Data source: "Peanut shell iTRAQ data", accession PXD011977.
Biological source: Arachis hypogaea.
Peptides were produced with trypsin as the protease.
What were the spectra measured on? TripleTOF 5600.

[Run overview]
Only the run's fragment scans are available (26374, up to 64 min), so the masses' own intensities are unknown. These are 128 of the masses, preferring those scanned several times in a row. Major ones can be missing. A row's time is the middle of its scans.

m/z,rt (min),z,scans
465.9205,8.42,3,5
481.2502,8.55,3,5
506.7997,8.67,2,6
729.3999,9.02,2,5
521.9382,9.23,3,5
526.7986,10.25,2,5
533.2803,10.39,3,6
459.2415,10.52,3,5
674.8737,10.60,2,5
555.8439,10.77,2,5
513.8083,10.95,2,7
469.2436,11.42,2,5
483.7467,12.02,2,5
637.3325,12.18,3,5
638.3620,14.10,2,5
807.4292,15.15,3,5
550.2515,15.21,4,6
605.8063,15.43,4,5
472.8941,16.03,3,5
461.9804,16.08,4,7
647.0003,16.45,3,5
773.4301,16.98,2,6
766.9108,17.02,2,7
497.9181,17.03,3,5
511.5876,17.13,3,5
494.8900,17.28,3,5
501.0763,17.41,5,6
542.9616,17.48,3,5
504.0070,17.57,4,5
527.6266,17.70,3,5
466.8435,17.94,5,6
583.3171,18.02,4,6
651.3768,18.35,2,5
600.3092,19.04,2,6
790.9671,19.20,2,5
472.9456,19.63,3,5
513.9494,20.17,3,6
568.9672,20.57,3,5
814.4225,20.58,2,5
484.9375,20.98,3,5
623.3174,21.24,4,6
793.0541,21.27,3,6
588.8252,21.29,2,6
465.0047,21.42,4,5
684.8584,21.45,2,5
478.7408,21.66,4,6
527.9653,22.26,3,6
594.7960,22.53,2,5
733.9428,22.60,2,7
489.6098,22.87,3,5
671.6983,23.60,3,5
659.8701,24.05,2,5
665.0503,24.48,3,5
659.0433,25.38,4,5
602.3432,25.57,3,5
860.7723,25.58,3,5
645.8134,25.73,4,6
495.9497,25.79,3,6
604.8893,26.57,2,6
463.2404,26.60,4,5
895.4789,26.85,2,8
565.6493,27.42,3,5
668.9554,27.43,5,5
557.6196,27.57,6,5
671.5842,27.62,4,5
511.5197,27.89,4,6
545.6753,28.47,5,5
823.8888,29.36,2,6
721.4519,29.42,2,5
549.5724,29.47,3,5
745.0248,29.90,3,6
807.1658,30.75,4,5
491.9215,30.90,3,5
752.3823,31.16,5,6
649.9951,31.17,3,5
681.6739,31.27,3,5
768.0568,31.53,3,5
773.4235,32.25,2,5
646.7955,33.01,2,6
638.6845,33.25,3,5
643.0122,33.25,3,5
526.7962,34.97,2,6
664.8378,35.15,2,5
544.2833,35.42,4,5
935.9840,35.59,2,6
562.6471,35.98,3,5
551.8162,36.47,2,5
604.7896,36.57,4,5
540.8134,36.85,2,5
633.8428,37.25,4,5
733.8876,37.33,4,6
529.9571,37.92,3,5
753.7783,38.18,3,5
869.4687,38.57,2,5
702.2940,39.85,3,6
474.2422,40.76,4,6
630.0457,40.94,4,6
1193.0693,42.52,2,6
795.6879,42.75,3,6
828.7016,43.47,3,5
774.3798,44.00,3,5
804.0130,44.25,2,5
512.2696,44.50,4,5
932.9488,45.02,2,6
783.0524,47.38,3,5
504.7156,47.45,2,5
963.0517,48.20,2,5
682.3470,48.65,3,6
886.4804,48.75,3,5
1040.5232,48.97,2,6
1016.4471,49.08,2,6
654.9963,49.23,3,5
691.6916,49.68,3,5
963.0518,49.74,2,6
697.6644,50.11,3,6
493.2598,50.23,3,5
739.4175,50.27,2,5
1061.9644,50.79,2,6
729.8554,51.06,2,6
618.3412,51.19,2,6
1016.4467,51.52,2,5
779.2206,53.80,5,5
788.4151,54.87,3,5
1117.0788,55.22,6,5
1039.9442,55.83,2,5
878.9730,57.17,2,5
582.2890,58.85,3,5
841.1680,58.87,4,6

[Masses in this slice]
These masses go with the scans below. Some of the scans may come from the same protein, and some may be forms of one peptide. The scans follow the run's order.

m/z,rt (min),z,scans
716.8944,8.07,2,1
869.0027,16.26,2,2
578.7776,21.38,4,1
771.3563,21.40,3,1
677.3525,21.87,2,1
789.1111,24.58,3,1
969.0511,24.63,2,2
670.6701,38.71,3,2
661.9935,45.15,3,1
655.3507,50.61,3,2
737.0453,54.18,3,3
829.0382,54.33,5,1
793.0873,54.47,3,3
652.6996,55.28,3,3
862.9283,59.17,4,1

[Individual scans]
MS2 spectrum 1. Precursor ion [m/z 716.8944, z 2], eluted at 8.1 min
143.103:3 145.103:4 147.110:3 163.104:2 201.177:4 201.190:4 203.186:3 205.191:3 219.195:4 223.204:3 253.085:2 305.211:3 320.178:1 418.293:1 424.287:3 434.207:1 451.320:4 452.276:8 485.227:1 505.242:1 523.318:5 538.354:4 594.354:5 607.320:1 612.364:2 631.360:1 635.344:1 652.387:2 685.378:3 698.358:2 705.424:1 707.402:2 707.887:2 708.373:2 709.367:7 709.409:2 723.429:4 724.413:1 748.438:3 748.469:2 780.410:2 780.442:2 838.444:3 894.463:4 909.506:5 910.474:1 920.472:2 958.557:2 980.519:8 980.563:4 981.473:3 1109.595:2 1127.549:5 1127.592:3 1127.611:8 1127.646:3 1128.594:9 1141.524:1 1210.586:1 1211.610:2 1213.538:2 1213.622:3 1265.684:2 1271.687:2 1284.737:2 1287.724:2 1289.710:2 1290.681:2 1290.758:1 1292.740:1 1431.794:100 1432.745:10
Top candidate: (itraq8)-FAADANSK(itraq8) selected as M+1, probability 99%
Annotated peaks: [(1431.79, "parent"), (980.52, "y7"), (452.28, "b1"), (594.35, "b3"), (909.51, "y6"), (523.32, "b2"), (723.43, "y4"), (538.35, "y2"), (451.32, "y1"), (894.46, "b6"), (305.21, "intact tag"), (424.29, "a1"), (838.44, "y5"), (707.40, "parent-H2O++"), (780.41, "b5"), (707.89, "parent-NH3++"), (652.39, "y3"), (705.42, "y4-H2O")]

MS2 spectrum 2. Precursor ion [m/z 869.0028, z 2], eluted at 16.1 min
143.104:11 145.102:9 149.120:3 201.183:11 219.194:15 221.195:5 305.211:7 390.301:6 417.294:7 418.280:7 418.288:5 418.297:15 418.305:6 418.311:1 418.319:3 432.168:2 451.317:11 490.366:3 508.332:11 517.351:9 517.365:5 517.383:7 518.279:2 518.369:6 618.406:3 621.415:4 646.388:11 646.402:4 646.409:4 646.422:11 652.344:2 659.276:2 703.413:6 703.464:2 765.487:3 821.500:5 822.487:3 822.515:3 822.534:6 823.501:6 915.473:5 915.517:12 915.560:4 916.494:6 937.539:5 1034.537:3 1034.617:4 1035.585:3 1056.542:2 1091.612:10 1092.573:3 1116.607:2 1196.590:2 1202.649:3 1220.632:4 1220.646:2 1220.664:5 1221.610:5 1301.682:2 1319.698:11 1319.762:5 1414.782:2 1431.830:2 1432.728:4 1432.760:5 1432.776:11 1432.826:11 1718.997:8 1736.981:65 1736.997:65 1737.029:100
Top candidate: (itraq8)-LVEGPN(deam)GGSIGK(itraq8), probability 98%
Annotated peaks: [(1737.00, "parent"), (418.30, "b1"), (915.52, "b6"), (1319.70, "y11"), (451.32, "y1"), (508.33, "y2"), (1091.61, "y9"), (305.21, "intact tag"), (390.30, "a1"), (937.54, "y7"), (517.37, "b2"), (646.41, "b3"), (621.42, "y3"), (822.49, "y6"), (765.49, "y5"), (1202.65, "y10-H2O"), (618.41, "a3"), (1220.65, "y10"), (1301.68, "y11-H2O")]

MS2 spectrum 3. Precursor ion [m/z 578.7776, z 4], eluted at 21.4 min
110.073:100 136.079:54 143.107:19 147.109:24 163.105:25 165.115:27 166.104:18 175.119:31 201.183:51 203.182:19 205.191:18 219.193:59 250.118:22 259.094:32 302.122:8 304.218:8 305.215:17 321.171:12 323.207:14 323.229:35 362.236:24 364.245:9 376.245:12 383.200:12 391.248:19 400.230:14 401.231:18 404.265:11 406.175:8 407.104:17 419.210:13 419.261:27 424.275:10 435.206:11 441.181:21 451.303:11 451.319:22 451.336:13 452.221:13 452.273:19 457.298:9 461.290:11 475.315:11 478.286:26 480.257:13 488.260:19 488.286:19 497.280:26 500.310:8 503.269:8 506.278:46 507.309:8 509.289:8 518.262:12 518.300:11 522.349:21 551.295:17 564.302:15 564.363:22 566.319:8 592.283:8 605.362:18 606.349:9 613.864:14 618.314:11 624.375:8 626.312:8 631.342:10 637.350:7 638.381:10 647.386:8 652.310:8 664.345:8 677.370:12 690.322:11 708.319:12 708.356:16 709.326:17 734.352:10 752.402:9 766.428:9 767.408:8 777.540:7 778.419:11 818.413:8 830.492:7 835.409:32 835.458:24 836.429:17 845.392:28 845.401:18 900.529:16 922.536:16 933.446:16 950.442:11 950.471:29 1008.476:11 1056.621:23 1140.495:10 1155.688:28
Top candidate: (itraq8)-GGSVQNYYMYHGGTNFGR, probability 90%
Annotated peaks: [(110.07, "H immonium"), (136.08, "Y immonium"), (506.28, "b3"), (175.12, "y1"), (419.26, "b2"), (478.29, "a3"), (362.24, "b1"), (488.29, "b3-H2O"), (845.40, "y8"), (605.36, "b4"), (305.22, "intact tag"), (708.36, "y7"), (1008.48, "y9"), (690.32, "y7-H2O")]

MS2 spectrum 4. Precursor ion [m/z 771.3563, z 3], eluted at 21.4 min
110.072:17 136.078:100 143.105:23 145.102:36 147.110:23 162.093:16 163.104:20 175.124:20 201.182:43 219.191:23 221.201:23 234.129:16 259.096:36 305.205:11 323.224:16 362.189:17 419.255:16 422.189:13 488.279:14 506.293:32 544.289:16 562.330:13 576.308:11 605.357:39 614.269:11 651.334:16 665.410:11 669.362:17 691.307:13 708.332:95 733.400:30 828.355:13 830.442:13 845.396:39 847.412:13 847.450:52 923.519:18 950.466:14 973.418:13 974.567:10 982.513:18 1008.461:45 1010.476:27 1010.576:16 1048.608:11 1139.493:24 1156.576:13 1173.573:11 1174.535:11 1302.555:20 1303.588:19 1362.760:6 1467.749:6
Same neutral mass as scan 3, in a different charge state and at about the same time. Recurring here: that scan's b2, b4, y8 and y9.
Top candidate: (itraq8)-GGSVQNYYMYHGGTNFGR, probability 99%
Annotated peaks: [(136.08, "Y immonium"), (708.33, "y7"), (847.45, "b6"), (1008.46, "y9"), (605.36, "b4"), (845.40, "y8"), (506.29, "b3"), (733.40, "b5"), (1139.49, "y10"), (1302.56, "y11"), (362.19, "y3-NH3"), (110.07, "H immonium"), (651.33, "y6"), (419.26, "b2"), (488.28, "b3-H2O"), (691.31, "y7-NH3"), (828.36, "y8-NH3"), (830.44, "b6-NH3"), (1156.58, "b8-NH3"), (1173.57, "b8")]

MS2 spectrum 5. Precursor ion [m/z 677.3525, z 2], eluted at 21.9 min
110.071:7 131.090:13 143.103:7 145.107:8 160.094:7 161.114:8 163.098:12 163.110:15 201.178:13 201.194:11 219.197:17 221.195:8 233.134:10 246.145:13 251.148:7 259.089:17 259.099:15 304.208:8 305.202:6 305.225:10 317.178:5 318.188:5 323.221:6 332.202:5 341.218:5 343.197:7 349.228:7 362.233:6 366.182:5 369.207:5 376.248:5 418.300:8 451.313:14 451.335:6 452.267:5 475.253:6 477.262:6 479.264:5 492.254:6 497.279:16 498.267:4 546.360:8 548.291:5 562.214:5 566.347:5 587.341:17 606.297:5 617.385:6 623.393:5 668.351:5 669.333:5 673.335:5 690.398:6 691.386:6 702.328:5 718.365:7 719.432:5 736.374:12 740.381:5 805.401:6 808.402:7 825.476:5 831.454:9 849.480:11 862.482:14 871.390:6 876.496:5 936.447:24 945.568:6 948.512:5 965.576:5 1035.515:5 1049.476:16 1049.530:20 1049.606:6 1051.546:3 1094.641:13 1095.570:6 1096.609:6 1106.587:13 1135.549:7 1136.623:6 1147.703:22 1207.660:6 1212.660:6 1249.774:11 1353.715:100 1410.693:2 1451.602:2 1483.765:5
Top candidate: (itraq8)-LQAMNPYGR, probability 90%
Annotated peaks: [(936.45, "y8"), (862.48, "b5"), (546.36, "b2"), (418.30, "b1"), (617.39, "b3"), (492.25, "y4"), (606.30, "y5"), (668.35, "parent-H2O++")]

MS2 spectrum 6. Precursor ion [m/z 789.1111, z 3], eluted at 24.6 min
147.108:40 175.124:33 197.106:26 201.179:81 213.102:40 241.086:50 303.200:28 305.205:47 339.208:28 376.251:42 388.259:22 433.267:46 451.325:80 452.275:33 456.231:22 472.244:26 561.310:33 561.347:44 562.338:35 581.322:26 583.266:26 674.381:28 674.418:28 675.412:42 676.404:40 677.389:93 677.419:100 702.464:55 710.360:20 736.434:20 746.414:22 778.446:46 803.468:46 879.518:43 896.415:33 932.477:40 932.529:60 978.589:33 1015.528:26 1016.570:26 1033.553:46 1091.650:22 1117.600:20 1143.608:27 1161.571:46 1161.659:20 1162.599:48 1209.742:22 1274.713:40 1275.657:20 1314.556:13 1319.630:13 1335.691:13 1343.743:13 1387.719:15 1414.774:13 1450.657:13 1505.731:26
Top candidate: (itraq8)-QQIEETQIIVTTPEK(itraq8), probability 99%
Annotated peaks: [(677.42, "y3"), (451.33, "y1"), (803.47, "b4"), (433.27, "b1"), (778.45, "y4"), (1033.55, "b6"), (879.52, "y5"), (1274.71, "b8"), (978.59, "y6"), (674.42, "b3"), (339.21, "y3++"), (1143.61, "b7-H2O"), (472.24, "ETQI internal"), (1015.53, "b6-H2O"), (1091.65, "y7")]

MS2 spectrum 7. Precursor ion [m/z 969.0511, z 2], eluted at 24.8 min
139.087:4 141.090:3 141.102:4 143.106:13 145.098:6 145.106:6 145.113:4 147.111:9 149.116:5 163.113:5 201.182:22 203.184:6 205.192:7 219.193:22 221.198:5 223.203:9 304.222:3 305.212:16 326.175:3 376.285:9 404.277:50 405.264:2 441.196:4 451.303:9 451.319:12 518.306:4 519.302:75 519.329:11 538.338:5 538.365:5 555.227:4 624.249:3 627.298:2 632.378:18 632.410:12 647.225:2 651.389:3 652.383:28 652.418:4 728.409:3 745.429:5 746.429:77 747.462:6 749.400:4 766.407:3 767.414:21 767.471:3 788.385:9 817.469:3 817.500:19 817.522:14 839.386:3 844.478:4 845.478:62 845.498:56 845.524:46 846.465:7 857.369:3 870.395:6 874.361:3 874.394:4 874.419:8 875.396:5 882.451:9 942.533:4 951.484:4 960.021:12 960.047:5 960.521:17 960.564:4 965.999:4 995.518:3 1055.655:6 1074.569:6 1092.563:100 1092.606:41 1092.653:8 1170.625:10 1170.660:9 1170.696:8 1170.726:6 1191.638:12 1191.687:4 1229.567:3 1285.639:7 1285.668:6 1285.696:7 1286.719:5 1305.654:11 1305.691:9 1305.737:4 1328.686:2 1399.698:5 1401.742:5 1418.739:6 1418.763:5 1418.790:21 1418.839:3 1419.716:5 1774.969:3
Top candidate: (itraq8)-VDLNVPLDDNSK(itraq8), probability 99%
Annotated peaks: [(1092.56, "y7"), (746.43, "b4"), (519.30, "b2"), (845.50, "b5"), (404.28, "b1"), (652.38, "y3"), (767.41, "y4"), (1418.79, "y10"), (817.50, "a5"), (632.38, "b3"), (960.52, "parent-NH3++"), (305.21, "intact tag"), (451.32, "y1"), (1191.64, "y8"), (1170.66, "b8"), (882.45, "y5"), (376.29, "a1"), (1305.69, "y9"), (1285.70, "b9"), (1055.66, "b7"), (1074.57, "y7-H2O"), (538.34, "y2"), (960.05, "parent-H2O++"), (1401.74, "y10-NH3"), (749.40, "y4-H2O"), (441.20, "PLDD internal"), (942.53, "b6"), (995.52, "y6"), (728.41, "b4-H2O")]

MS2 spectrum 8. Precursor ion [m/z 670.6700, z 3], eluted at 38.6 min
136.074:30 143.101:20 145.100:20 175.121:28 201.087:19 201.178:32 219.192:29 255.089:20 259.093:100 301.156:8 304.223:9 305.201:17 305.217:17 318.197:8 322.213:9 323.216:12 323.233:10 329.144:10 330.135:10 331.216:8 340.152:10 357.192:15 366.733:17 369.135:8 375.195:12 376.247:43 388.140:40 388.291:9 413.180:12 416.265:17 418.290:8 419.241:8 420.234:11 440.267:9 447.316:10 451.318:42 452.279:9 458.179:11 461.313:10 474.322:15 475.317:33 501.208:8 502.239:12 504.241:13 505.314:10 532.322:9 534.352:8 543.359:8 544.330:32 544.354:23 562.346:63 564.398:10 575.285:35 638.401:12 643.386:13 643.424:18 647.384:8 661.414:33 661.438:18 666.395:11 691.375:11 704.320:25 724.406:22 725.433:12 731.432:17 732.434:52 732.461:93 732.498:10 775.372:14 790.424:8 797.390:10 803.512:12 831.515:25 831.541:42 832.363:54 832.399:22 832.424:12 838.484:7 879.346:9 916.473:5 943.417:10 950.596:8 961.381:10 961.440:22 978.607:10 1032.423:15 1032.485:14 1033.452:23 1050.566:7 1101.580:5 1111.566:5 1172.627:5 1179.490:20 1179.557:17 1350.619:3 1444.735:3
Top candidate: (itraq8)-AVSVAVFAEGAEAEEAR, probability 99%
Annotated peaks: [(732.46, "b5"), (562.35, "b3"), (376.25, "b1"), (575.29, "y5"), (475.32, "b2"), (661.41, "b4"), (544.33, "b3-H2O"), (175.12, "y1"), (831.52, "b6"), (704.32, "y6"), (961.44, "y9"), (357.19, "y3-H2O"), (775.37, "y7"), (504.24, "y4"), (375.20, "y3"), (978.61, "b7"), (943.42, "y9-H2O"), (329.14, "AEGA internal"), (447.32, "a2"), (950.60, "a7"), (534.35, "a3")]

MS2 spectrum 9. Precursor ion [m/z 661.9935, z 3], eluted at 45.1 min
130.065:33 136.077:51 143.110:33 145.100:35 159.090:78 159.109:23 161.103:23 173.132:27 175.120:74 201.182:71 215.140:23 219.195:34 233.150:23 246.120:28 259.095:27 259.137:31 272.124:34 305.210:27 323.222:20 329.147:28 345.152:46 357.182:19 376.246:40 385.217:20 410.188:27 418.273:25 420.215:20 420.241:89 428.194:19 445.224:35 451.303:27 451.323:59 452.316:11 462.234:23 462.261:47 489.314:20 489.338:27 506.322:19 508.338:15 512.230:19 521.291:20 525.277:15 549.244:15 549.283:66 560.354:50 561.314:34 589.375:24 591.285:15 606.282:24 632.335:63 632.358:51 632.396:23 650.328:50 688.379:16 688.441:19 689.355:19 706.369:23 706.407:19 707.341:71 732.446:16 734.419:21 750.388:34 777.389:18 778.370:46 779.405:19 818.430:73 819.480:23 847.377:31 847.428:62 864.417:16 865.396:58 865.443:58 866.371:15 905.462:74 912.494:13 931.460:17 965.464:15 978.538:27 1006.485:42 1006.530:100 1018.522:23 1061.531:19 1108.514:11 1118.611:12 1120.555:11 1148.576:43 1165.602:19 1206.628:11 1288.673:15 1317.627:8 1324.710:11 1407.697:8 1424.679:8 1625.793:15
Top candidate: (itraq8)-DETGASLTSWAVWTR, probability 99%
Annotated peaks: [(1006.53, "y8"), (420.24, "b1"), (159.09, "W immonium"), (905.46, "y7"), (175.12, "y1"), (818.43, "y6"), (707.34, "b4"), (549.28, "b2"), (632.36, "y5"), (650.33, "b3"), (1148.58, "b9-H2O"), (445.22, "y3-NH3"), (561.31, "y4"), (259.14, "y2-NH3"), (521.29, "a2"), (1061.53, "b8-H2O"), (1206.63, "y10")]

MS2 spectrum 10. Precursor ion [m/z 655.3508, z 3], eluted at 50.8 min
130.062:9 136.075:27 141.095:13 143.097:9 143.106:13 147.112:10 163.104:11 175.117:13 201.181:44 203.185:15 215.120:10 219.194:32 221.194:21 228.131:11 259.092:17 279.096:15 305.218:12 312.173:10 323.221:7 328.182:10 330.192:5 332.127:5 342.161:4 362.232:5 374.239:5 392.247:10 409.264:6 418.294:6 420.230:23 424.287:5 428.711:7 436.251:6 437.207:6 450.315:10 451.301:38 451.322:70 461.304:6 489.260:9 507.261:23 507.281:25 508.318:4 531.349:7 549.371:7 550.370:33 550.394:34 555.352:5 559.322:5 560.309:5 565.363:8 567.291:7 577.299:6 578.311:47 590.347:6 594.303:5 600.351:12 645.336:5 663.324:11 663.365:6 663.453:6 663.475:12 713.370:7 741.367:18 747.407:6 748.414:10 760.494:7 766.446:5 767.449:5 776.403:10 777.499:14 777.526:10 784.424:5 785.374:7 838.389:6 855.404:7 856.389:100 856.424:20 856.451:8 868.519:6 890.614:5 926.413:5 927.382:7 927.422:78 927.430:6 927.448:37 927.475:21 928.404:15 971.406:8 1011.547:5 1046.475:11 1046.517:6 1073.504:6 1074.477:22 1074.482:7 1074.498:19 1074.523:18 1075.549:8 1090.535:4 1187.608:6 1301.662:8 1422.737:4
Top candidate: (itraq8)-SDAYDAFLNLVK(itraq8), probability 99%
Annotated peaks: [(856.39, "b5"), (451.32, "y1"), (578.31, "b3"), (550.39, "y2"), (136.08, "Y immonium"), (507.28, "b2"), (1074.50, "b7"), (741.37, "b4"), (663.48, "y3"), (392.25, "b1"), (777.53, "y4"), (489.26, "b2-H2O"), (1301.66, "b9"), (760.49, "y4-NH3"), (1187.61, "b8"), (838.39, "b5-H2O"), (1046.52, "a7"), (927.43, "b6"), (890.61, "y5"), (560.31, "b3-H2O")]

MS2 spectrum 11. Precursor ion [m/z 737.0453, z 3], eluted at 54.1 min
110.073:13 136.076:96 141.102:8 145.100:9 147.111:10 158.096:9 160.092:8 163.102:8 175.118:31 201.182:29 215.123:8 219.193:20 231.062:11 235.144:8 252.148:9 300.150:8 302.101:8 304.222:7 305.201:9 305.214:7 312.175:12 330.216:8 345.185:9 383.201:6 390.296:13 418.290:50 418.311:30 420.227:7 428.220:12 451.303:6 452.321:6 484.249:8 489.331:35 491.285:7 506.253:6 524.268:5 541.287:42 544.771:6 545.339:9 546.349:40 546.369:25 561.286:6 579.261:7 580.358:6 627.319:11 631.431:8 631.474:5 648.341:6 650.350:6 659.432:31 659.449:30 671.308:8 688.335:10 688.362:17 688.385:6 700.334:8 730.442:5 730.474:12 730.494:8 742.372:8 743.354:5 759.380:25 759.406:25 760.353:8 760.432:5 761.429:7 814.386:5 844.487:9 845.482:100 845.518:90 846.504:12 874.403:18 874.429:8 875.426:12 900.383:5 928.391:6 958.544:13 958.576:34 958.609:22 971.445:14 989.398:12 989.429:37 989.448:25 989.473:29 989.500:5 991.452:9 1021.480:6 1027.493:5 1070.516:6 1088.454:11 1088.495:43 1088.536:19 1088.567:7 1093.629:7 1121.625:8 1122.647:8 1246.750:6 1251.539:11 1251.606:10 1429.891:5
Top candidate: (itraq8)-LAGLADLYVN(deam)DAFGTAHR, probability 98%
Annotated peaks: [(136.08, "Y immonium"), (845.52, "b6"), (418.29, "b1"), (1088.50, "y10"), (541.29, "y5"), (546.35, "b3"), (489.33, "b2"), (958.58, "b7"), (659.43, "b4"), (175.12, "y1"), (759.38, "y7"), (989.45, "y9"), (688.36, "y6"), (971.45, "y9-H2O"), (390.30, "a1"), (110.07, "H immonium"), (312.18, "y2"), (730.47, "b5"), (874.43, "y8"), (1121.63, "b8"), (742.37, "y7-NH3"), (1070.52, "y10-H2O")]

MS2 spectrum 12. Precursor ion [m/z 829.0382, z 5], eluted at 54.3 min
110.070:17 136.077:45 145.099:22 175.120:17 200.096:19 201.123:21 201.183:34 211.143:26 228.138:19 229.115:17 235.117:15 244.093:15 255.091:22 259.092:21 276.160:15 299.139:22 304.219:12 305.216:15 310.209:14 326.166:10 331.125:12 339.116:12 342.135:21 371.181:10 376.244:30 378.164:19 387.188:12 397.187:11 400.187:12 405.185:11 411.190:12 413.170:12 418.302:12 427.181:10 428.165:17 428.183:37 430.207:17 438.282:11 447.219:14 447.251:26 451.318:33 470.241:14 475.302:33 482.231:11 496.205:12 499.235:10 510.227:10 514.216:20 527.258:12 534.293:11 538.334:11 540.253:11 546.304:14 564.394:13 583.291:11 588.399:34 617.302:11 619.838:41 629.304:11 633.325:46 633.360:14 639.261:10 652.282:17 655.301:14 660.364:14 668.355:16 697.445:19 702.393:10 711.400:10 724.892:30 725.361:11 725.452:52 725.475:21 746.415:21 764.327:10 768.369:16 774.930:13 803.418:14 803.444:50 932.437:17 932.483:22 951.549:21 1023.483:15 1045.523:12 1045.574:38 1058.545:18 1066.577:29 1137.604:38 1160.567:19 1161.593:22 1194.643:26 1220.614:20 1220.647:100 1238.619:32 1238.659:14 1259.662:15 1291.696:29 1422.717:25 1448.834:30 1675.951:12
Top candidate: (itraq8)-AVIHPEDATPLVQLPSNEVQLYYVDLEGISVGNTR, probability 99%
Annotated peaks: [(1220.65, "b9-H2O"), (725.45, "b4"), (803.44, "y8"), (633.33, "y6"), (136.08, "Y immonium"), (619.84, "b9++"), (1045.57, "y10"), (1137.60, "b8"), (588.40, "b3"), (376.24, "b1"), (724.89, "b11++"), (1066.58, "b7"), (1422.72, "y13"), (932.48, "y9"), (951.55, "b6"), (746.42, "y7"), (514.22, "PEDAT internal"), (378.16, "YVD internal"), (1160.57, "y11"), (430.21, "y4-NH3"), (110.07, "H immonium"), (175.12, "y1"), (668.36, "b10++"), (1259.66, "y12"), (546.30, "y5"), (1238.66, "b9"), (310.21, "PLV internal"), (655.30, "PSNEVQ internal"), (387.19, "EGIS internal"), (1675.95, "b13"), (331.13, "SNE internal")]

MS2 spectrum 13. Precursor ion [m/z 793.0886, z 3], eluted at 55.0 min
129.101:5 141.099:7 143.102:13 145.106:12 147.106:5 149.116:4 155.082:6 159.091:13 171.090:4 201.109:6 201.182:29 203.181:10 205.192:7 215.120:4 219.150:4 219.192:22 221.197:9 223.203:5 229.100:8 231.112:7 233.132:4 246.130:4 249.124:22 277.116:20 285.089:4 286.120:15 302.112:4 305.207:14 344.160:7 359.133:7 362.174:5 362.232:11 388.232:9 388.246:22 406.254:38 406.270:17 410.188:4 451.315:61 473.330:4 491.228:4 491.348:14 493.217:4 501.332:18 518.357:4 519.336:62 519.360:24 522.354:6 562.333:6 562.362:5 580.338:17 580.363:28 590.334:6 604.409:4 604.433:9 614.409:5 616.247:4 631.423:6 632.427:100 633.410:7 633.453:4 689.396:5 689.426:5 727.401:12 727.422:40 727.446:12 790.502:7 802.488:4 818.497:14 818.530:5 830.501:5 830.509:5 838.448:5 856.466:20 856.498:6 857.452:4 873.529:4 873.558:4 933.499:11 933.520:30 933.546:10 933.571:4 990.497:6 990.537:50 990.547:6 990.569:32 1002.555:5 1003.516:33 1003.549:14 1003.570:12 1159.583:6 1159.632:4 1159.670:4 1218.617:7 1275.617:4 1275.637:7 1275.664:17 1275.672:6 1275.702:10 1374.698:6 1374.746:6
Top candidate: (itraq8)-TIIWN(deam)GPMGVFEFEK(itraq8), probability 99%
Annotated peaks: [(632.43, "b3"), (519.34, "b2"), (451.32, "y1"), (727.42, "y3"), (406.25, "b1"), (580.36, "y2"), (856.47, "y4"), (501.33, "b2-H2O"), (286.12, "GPM internal"), (1003.55, "y5"), (818.50, "b4"), (491.35, "a2"), (159.09, "W immonium"), (933.55, "b5"), (604.43, "a3"), (359.13, "WN(deam)G internal"), (990.55, "b6"), (1275.67, "b9"), (1374.75, "b10"), (614.41, "b3-H2O"), (838.45, "y4-H2O"), (1159.63, "y7")]

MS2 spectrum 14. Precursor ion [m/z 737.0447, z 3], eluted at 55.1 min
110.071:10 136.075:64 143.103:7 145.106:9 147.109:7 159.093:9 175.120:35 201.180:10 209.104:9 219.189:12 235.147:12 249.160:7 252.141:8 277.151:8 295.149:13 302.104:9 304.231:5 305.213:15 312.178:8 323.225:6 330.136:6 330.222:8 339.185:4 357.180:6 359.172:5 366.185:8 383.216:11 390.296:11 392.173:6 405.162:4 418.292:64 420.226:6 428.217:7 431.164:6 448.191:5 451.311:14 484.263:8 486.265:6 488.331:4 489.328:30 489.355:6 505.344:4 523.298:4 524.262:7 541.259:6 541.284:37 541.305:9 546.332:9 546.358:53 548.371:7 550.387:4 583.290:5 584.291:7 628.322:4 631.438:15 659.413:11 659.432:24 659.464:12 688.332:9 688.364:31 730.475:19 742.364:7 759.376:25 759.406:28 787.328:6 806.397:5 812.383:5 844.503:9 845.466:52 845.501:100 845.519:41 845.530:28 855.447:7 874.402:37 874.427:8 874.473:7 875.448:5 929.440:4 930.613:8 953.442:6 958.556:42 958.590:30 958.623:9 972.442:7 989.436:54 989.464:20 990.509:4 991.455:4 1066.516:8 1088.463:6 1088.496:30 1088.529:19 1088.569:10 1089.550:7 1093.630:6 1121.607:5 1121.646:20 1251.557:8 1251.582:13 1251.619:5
The same precursor as scan 11. Shared peaks include scan 11's y1, y2, y5, y6, y7, y8, y9 and y10.
Top candidate: (itraq8)-LAGLADLYVN(deam)DAFGTAHR, probability 98%
Annotated peaks: [(845.50, "b6"), (136.08, "Y immonium"), (418.29, "b1"), (989.44, "y9"), (546.36, "b3"), (541.28, "y5"), (175.12, "y1"), (688.36, "y6"), (958.59, "b7"), (489.33, "b2"), (1088.50, "y10"), (759.38, "y7"), (659.43, "b4"), (1121.65, "b8"), (730.48, "b5"), (305.21, "intact tag"), (295.15, "y2-NH3"), (1251.58, "y11"), (383.22, "y3"), (390.30, "a1"), (110.07, "H immonium"), (209.10, "AH internal"), (366.19, "y3-NH3"), (312.18, "y2"), (874.43, "y8"), (484.26, "y4"), (524.26, "y5-NH3"), (742.36, "y7-NH3")]

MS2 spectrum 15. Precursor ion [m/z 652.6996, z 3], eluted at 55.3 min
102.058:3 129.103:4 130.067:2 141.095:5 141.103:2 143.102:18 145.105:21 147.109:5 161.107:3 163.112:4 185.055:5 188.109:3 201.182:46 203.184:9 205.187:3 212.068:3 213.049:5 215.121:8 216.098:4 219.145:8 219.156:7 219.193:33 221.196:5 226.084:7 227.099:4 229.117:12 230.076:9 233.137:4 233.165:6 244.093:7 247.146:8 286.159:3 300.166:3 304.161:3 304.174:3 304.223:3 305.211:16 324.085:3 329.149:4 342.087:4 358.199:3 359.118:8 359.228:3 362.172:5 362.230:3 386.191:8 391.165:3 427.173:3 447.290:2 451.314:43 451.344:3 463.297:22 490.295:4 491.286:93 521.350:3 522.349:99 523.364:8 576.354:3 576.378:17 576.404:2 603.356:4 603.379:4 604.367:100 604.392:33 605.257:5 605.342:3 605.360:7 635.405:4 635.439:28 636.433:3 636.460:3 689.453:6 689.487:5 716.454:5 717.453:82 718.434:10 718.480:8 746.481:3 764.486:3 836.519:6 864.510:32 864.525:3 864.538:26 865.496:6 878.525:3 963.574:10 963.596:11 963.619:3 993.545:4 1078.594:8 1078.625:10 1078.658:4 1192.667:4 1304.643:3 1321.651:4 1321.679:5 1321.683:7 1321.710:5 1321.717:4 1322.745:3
Top candidate: (itraq8)-GEILFSPGSEALK(itraq8), probability 95%
Annotated peaks: [(604.37, "b3"), (491.29, "b2"), (717.45, "b4"), (451.31, "y1"), (864.51, "b5"), (635.44, "y3"), (305.21, "intact tag"), (1321.68, "b10"), (836.52, "a5"), (689.45, "a4"), (1192.67, "b9"), (329.15, "SPGS internal"), (362.23, "b1"), (746.48, "y4-H2O"), (764.49, "y4")]

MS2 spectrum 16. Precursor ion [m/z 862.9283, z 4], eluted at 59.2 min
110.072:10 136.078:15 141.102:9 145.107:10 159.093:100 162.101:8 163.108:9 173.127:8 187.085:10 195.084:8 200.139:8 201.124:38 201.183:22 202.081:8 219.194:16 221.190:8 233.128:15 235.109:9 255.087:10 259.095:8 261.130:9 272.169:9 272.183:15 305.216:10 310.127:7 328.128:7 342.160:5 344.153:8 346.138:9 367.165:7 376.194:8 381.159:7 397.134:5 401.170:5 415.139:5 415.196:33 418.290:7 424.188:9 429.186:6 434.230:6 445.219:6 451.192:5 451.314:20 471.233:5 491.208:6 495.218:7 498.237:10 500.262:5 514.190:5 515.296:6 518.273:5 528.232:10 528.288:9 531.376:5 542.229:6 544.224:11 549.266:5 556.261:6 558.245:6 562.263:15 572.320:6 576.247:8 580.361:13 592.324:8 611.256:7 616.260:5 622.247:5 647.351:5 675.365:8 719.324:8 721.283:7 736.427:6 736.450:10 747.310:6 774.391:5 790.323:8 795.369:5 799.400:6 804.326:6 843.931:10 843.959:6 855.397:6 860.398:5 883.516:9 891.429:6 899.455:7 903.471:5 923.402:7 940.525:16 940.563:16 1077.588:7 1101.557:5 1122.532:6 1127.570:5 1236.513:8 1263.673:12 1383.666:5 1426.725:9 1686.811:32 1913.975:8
Top candidate: DIWIFDIDETSLSNLPYYADHGFGVEK(itraq8), probability 99%
Annotated peaks: [(159.09, "W immonium"), (201.12, "a2"), (415.20, "b3"), (1686.81, "y12"), (451.31, "y1"), (940.53, "y6"), (136.08, "Y immonium"), (562.26, "WIFD internal"), (580.36, "y2"), (1263.67, "y9"), (110.07, "H immonium"), (736.45, "y4"), (843.93, "y12++"), (424.19, "PYY internal"), (883.52, "y5"), (1426.73, "y10"), (528.29, "b4"), (1913.98, "y14"), (1077.59, "y7"), (747.31, "PYYADH internal"), (903.47, "b7")]

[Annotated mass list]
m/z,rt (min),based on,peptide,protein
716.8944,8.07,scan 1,(itraq8)-FAADANSK(itraq8) selected as M+1,Phosphoglycerate kinase (A0A444Y0J8)
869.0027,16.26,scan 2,(itraq8)-LVEGPN(deam)GGSIGK(itraq8),Bet v I/Major latex protein domain-containing protein (A0A445AWT1)
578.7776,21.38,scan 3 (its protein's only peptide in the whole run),(itraq8)-GGSVQNYYMYHGGTNFGR,Beta-galactosidase (A0A444XXM2) (rests on one peptide)
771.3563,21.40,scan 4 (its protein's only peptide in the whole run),(itraq8)-GGSVQNYYMYHGGTNFGR,Beta-galactosidase (A0A444XXM2) (rests on one peptide)
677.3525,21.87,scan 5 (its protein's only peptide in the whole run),(itraq8)-LQAMNPYGR,UDP-glucose 4-epimerase (A0A445DTQ4) (rests on one peptide)
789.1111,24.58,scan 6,(itraq8)-QQIEETQIIVTTPEK(itraq8),RNA helicase (A0A445E5A4)
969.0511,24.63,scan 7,(itraq8)-VDLNVPLDDNSK(itraq8),Phosphoglycerate kinase (A0A444Y0J8)
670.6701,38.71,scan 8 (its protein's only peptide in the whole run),(itraq8)-AVSVAVFAEGAEAEEAR,CL1 (A0A445CGA6) (rests on one peptide)
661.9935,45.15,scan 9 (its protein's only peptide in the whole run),(itraq8)-DETGASLTSWAVWTR,Acyl-[acyl-carrier-protein] desaturase (Q9SW87) (rests on one peptide)
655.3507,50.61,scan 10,(itraq8)-SDAYDAFLNLVK(itraq8),Peptidase A1 domain-containing protein (A0A445ANX3)
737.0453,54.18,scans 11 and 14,(itraq8)-LAGLADLYVN(deam)DAFGTAHR,Phosphoglycerate kinase (A0A444Y0J8)
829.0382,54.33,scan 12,(itraq8)-AVIHPEDATPLVQLPSNEVQLYYVDLEGISVGNTR,Peptidase A1 domain-containing protein (A0A445ANX3)
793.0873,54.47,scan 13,(itraq8)-TIIWN(deam)GPMGVFEFEK(itraq8),Phosphoglycerate kinase (A0A444Y0J8)
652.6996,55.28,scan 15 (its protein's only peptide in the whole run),(itraq8)-GEILFSPGSEALK(itraq8),Phosphoinositide phospholipase C (A0A444YDD7) (rests on one peptide)
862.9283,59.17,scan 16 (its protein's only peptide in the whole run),DIWIFDIDETSLSNLPYYADHGFGVEK(itraq8),Stem 28 kDa glycoprotein (A0A444XCQ6) (rests on one peptide)

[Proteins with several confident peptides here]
- Scans 1, 7, 11, 13 and 14: 4 peptides of Phosphoglycerate kinase (Ahy_B08g090732, A0A444Y0J8). These scans cover residues 24-35, 138-155, 277-284 and 344-358 of its 428 residues.
- Scans 10 and 12: 2 peptides of Peptidase A1 domain-containing protein (Ahy_B01g052243, A0A445ANX3). These scans cover residues 280-314 and 345-356 of its 473 residues.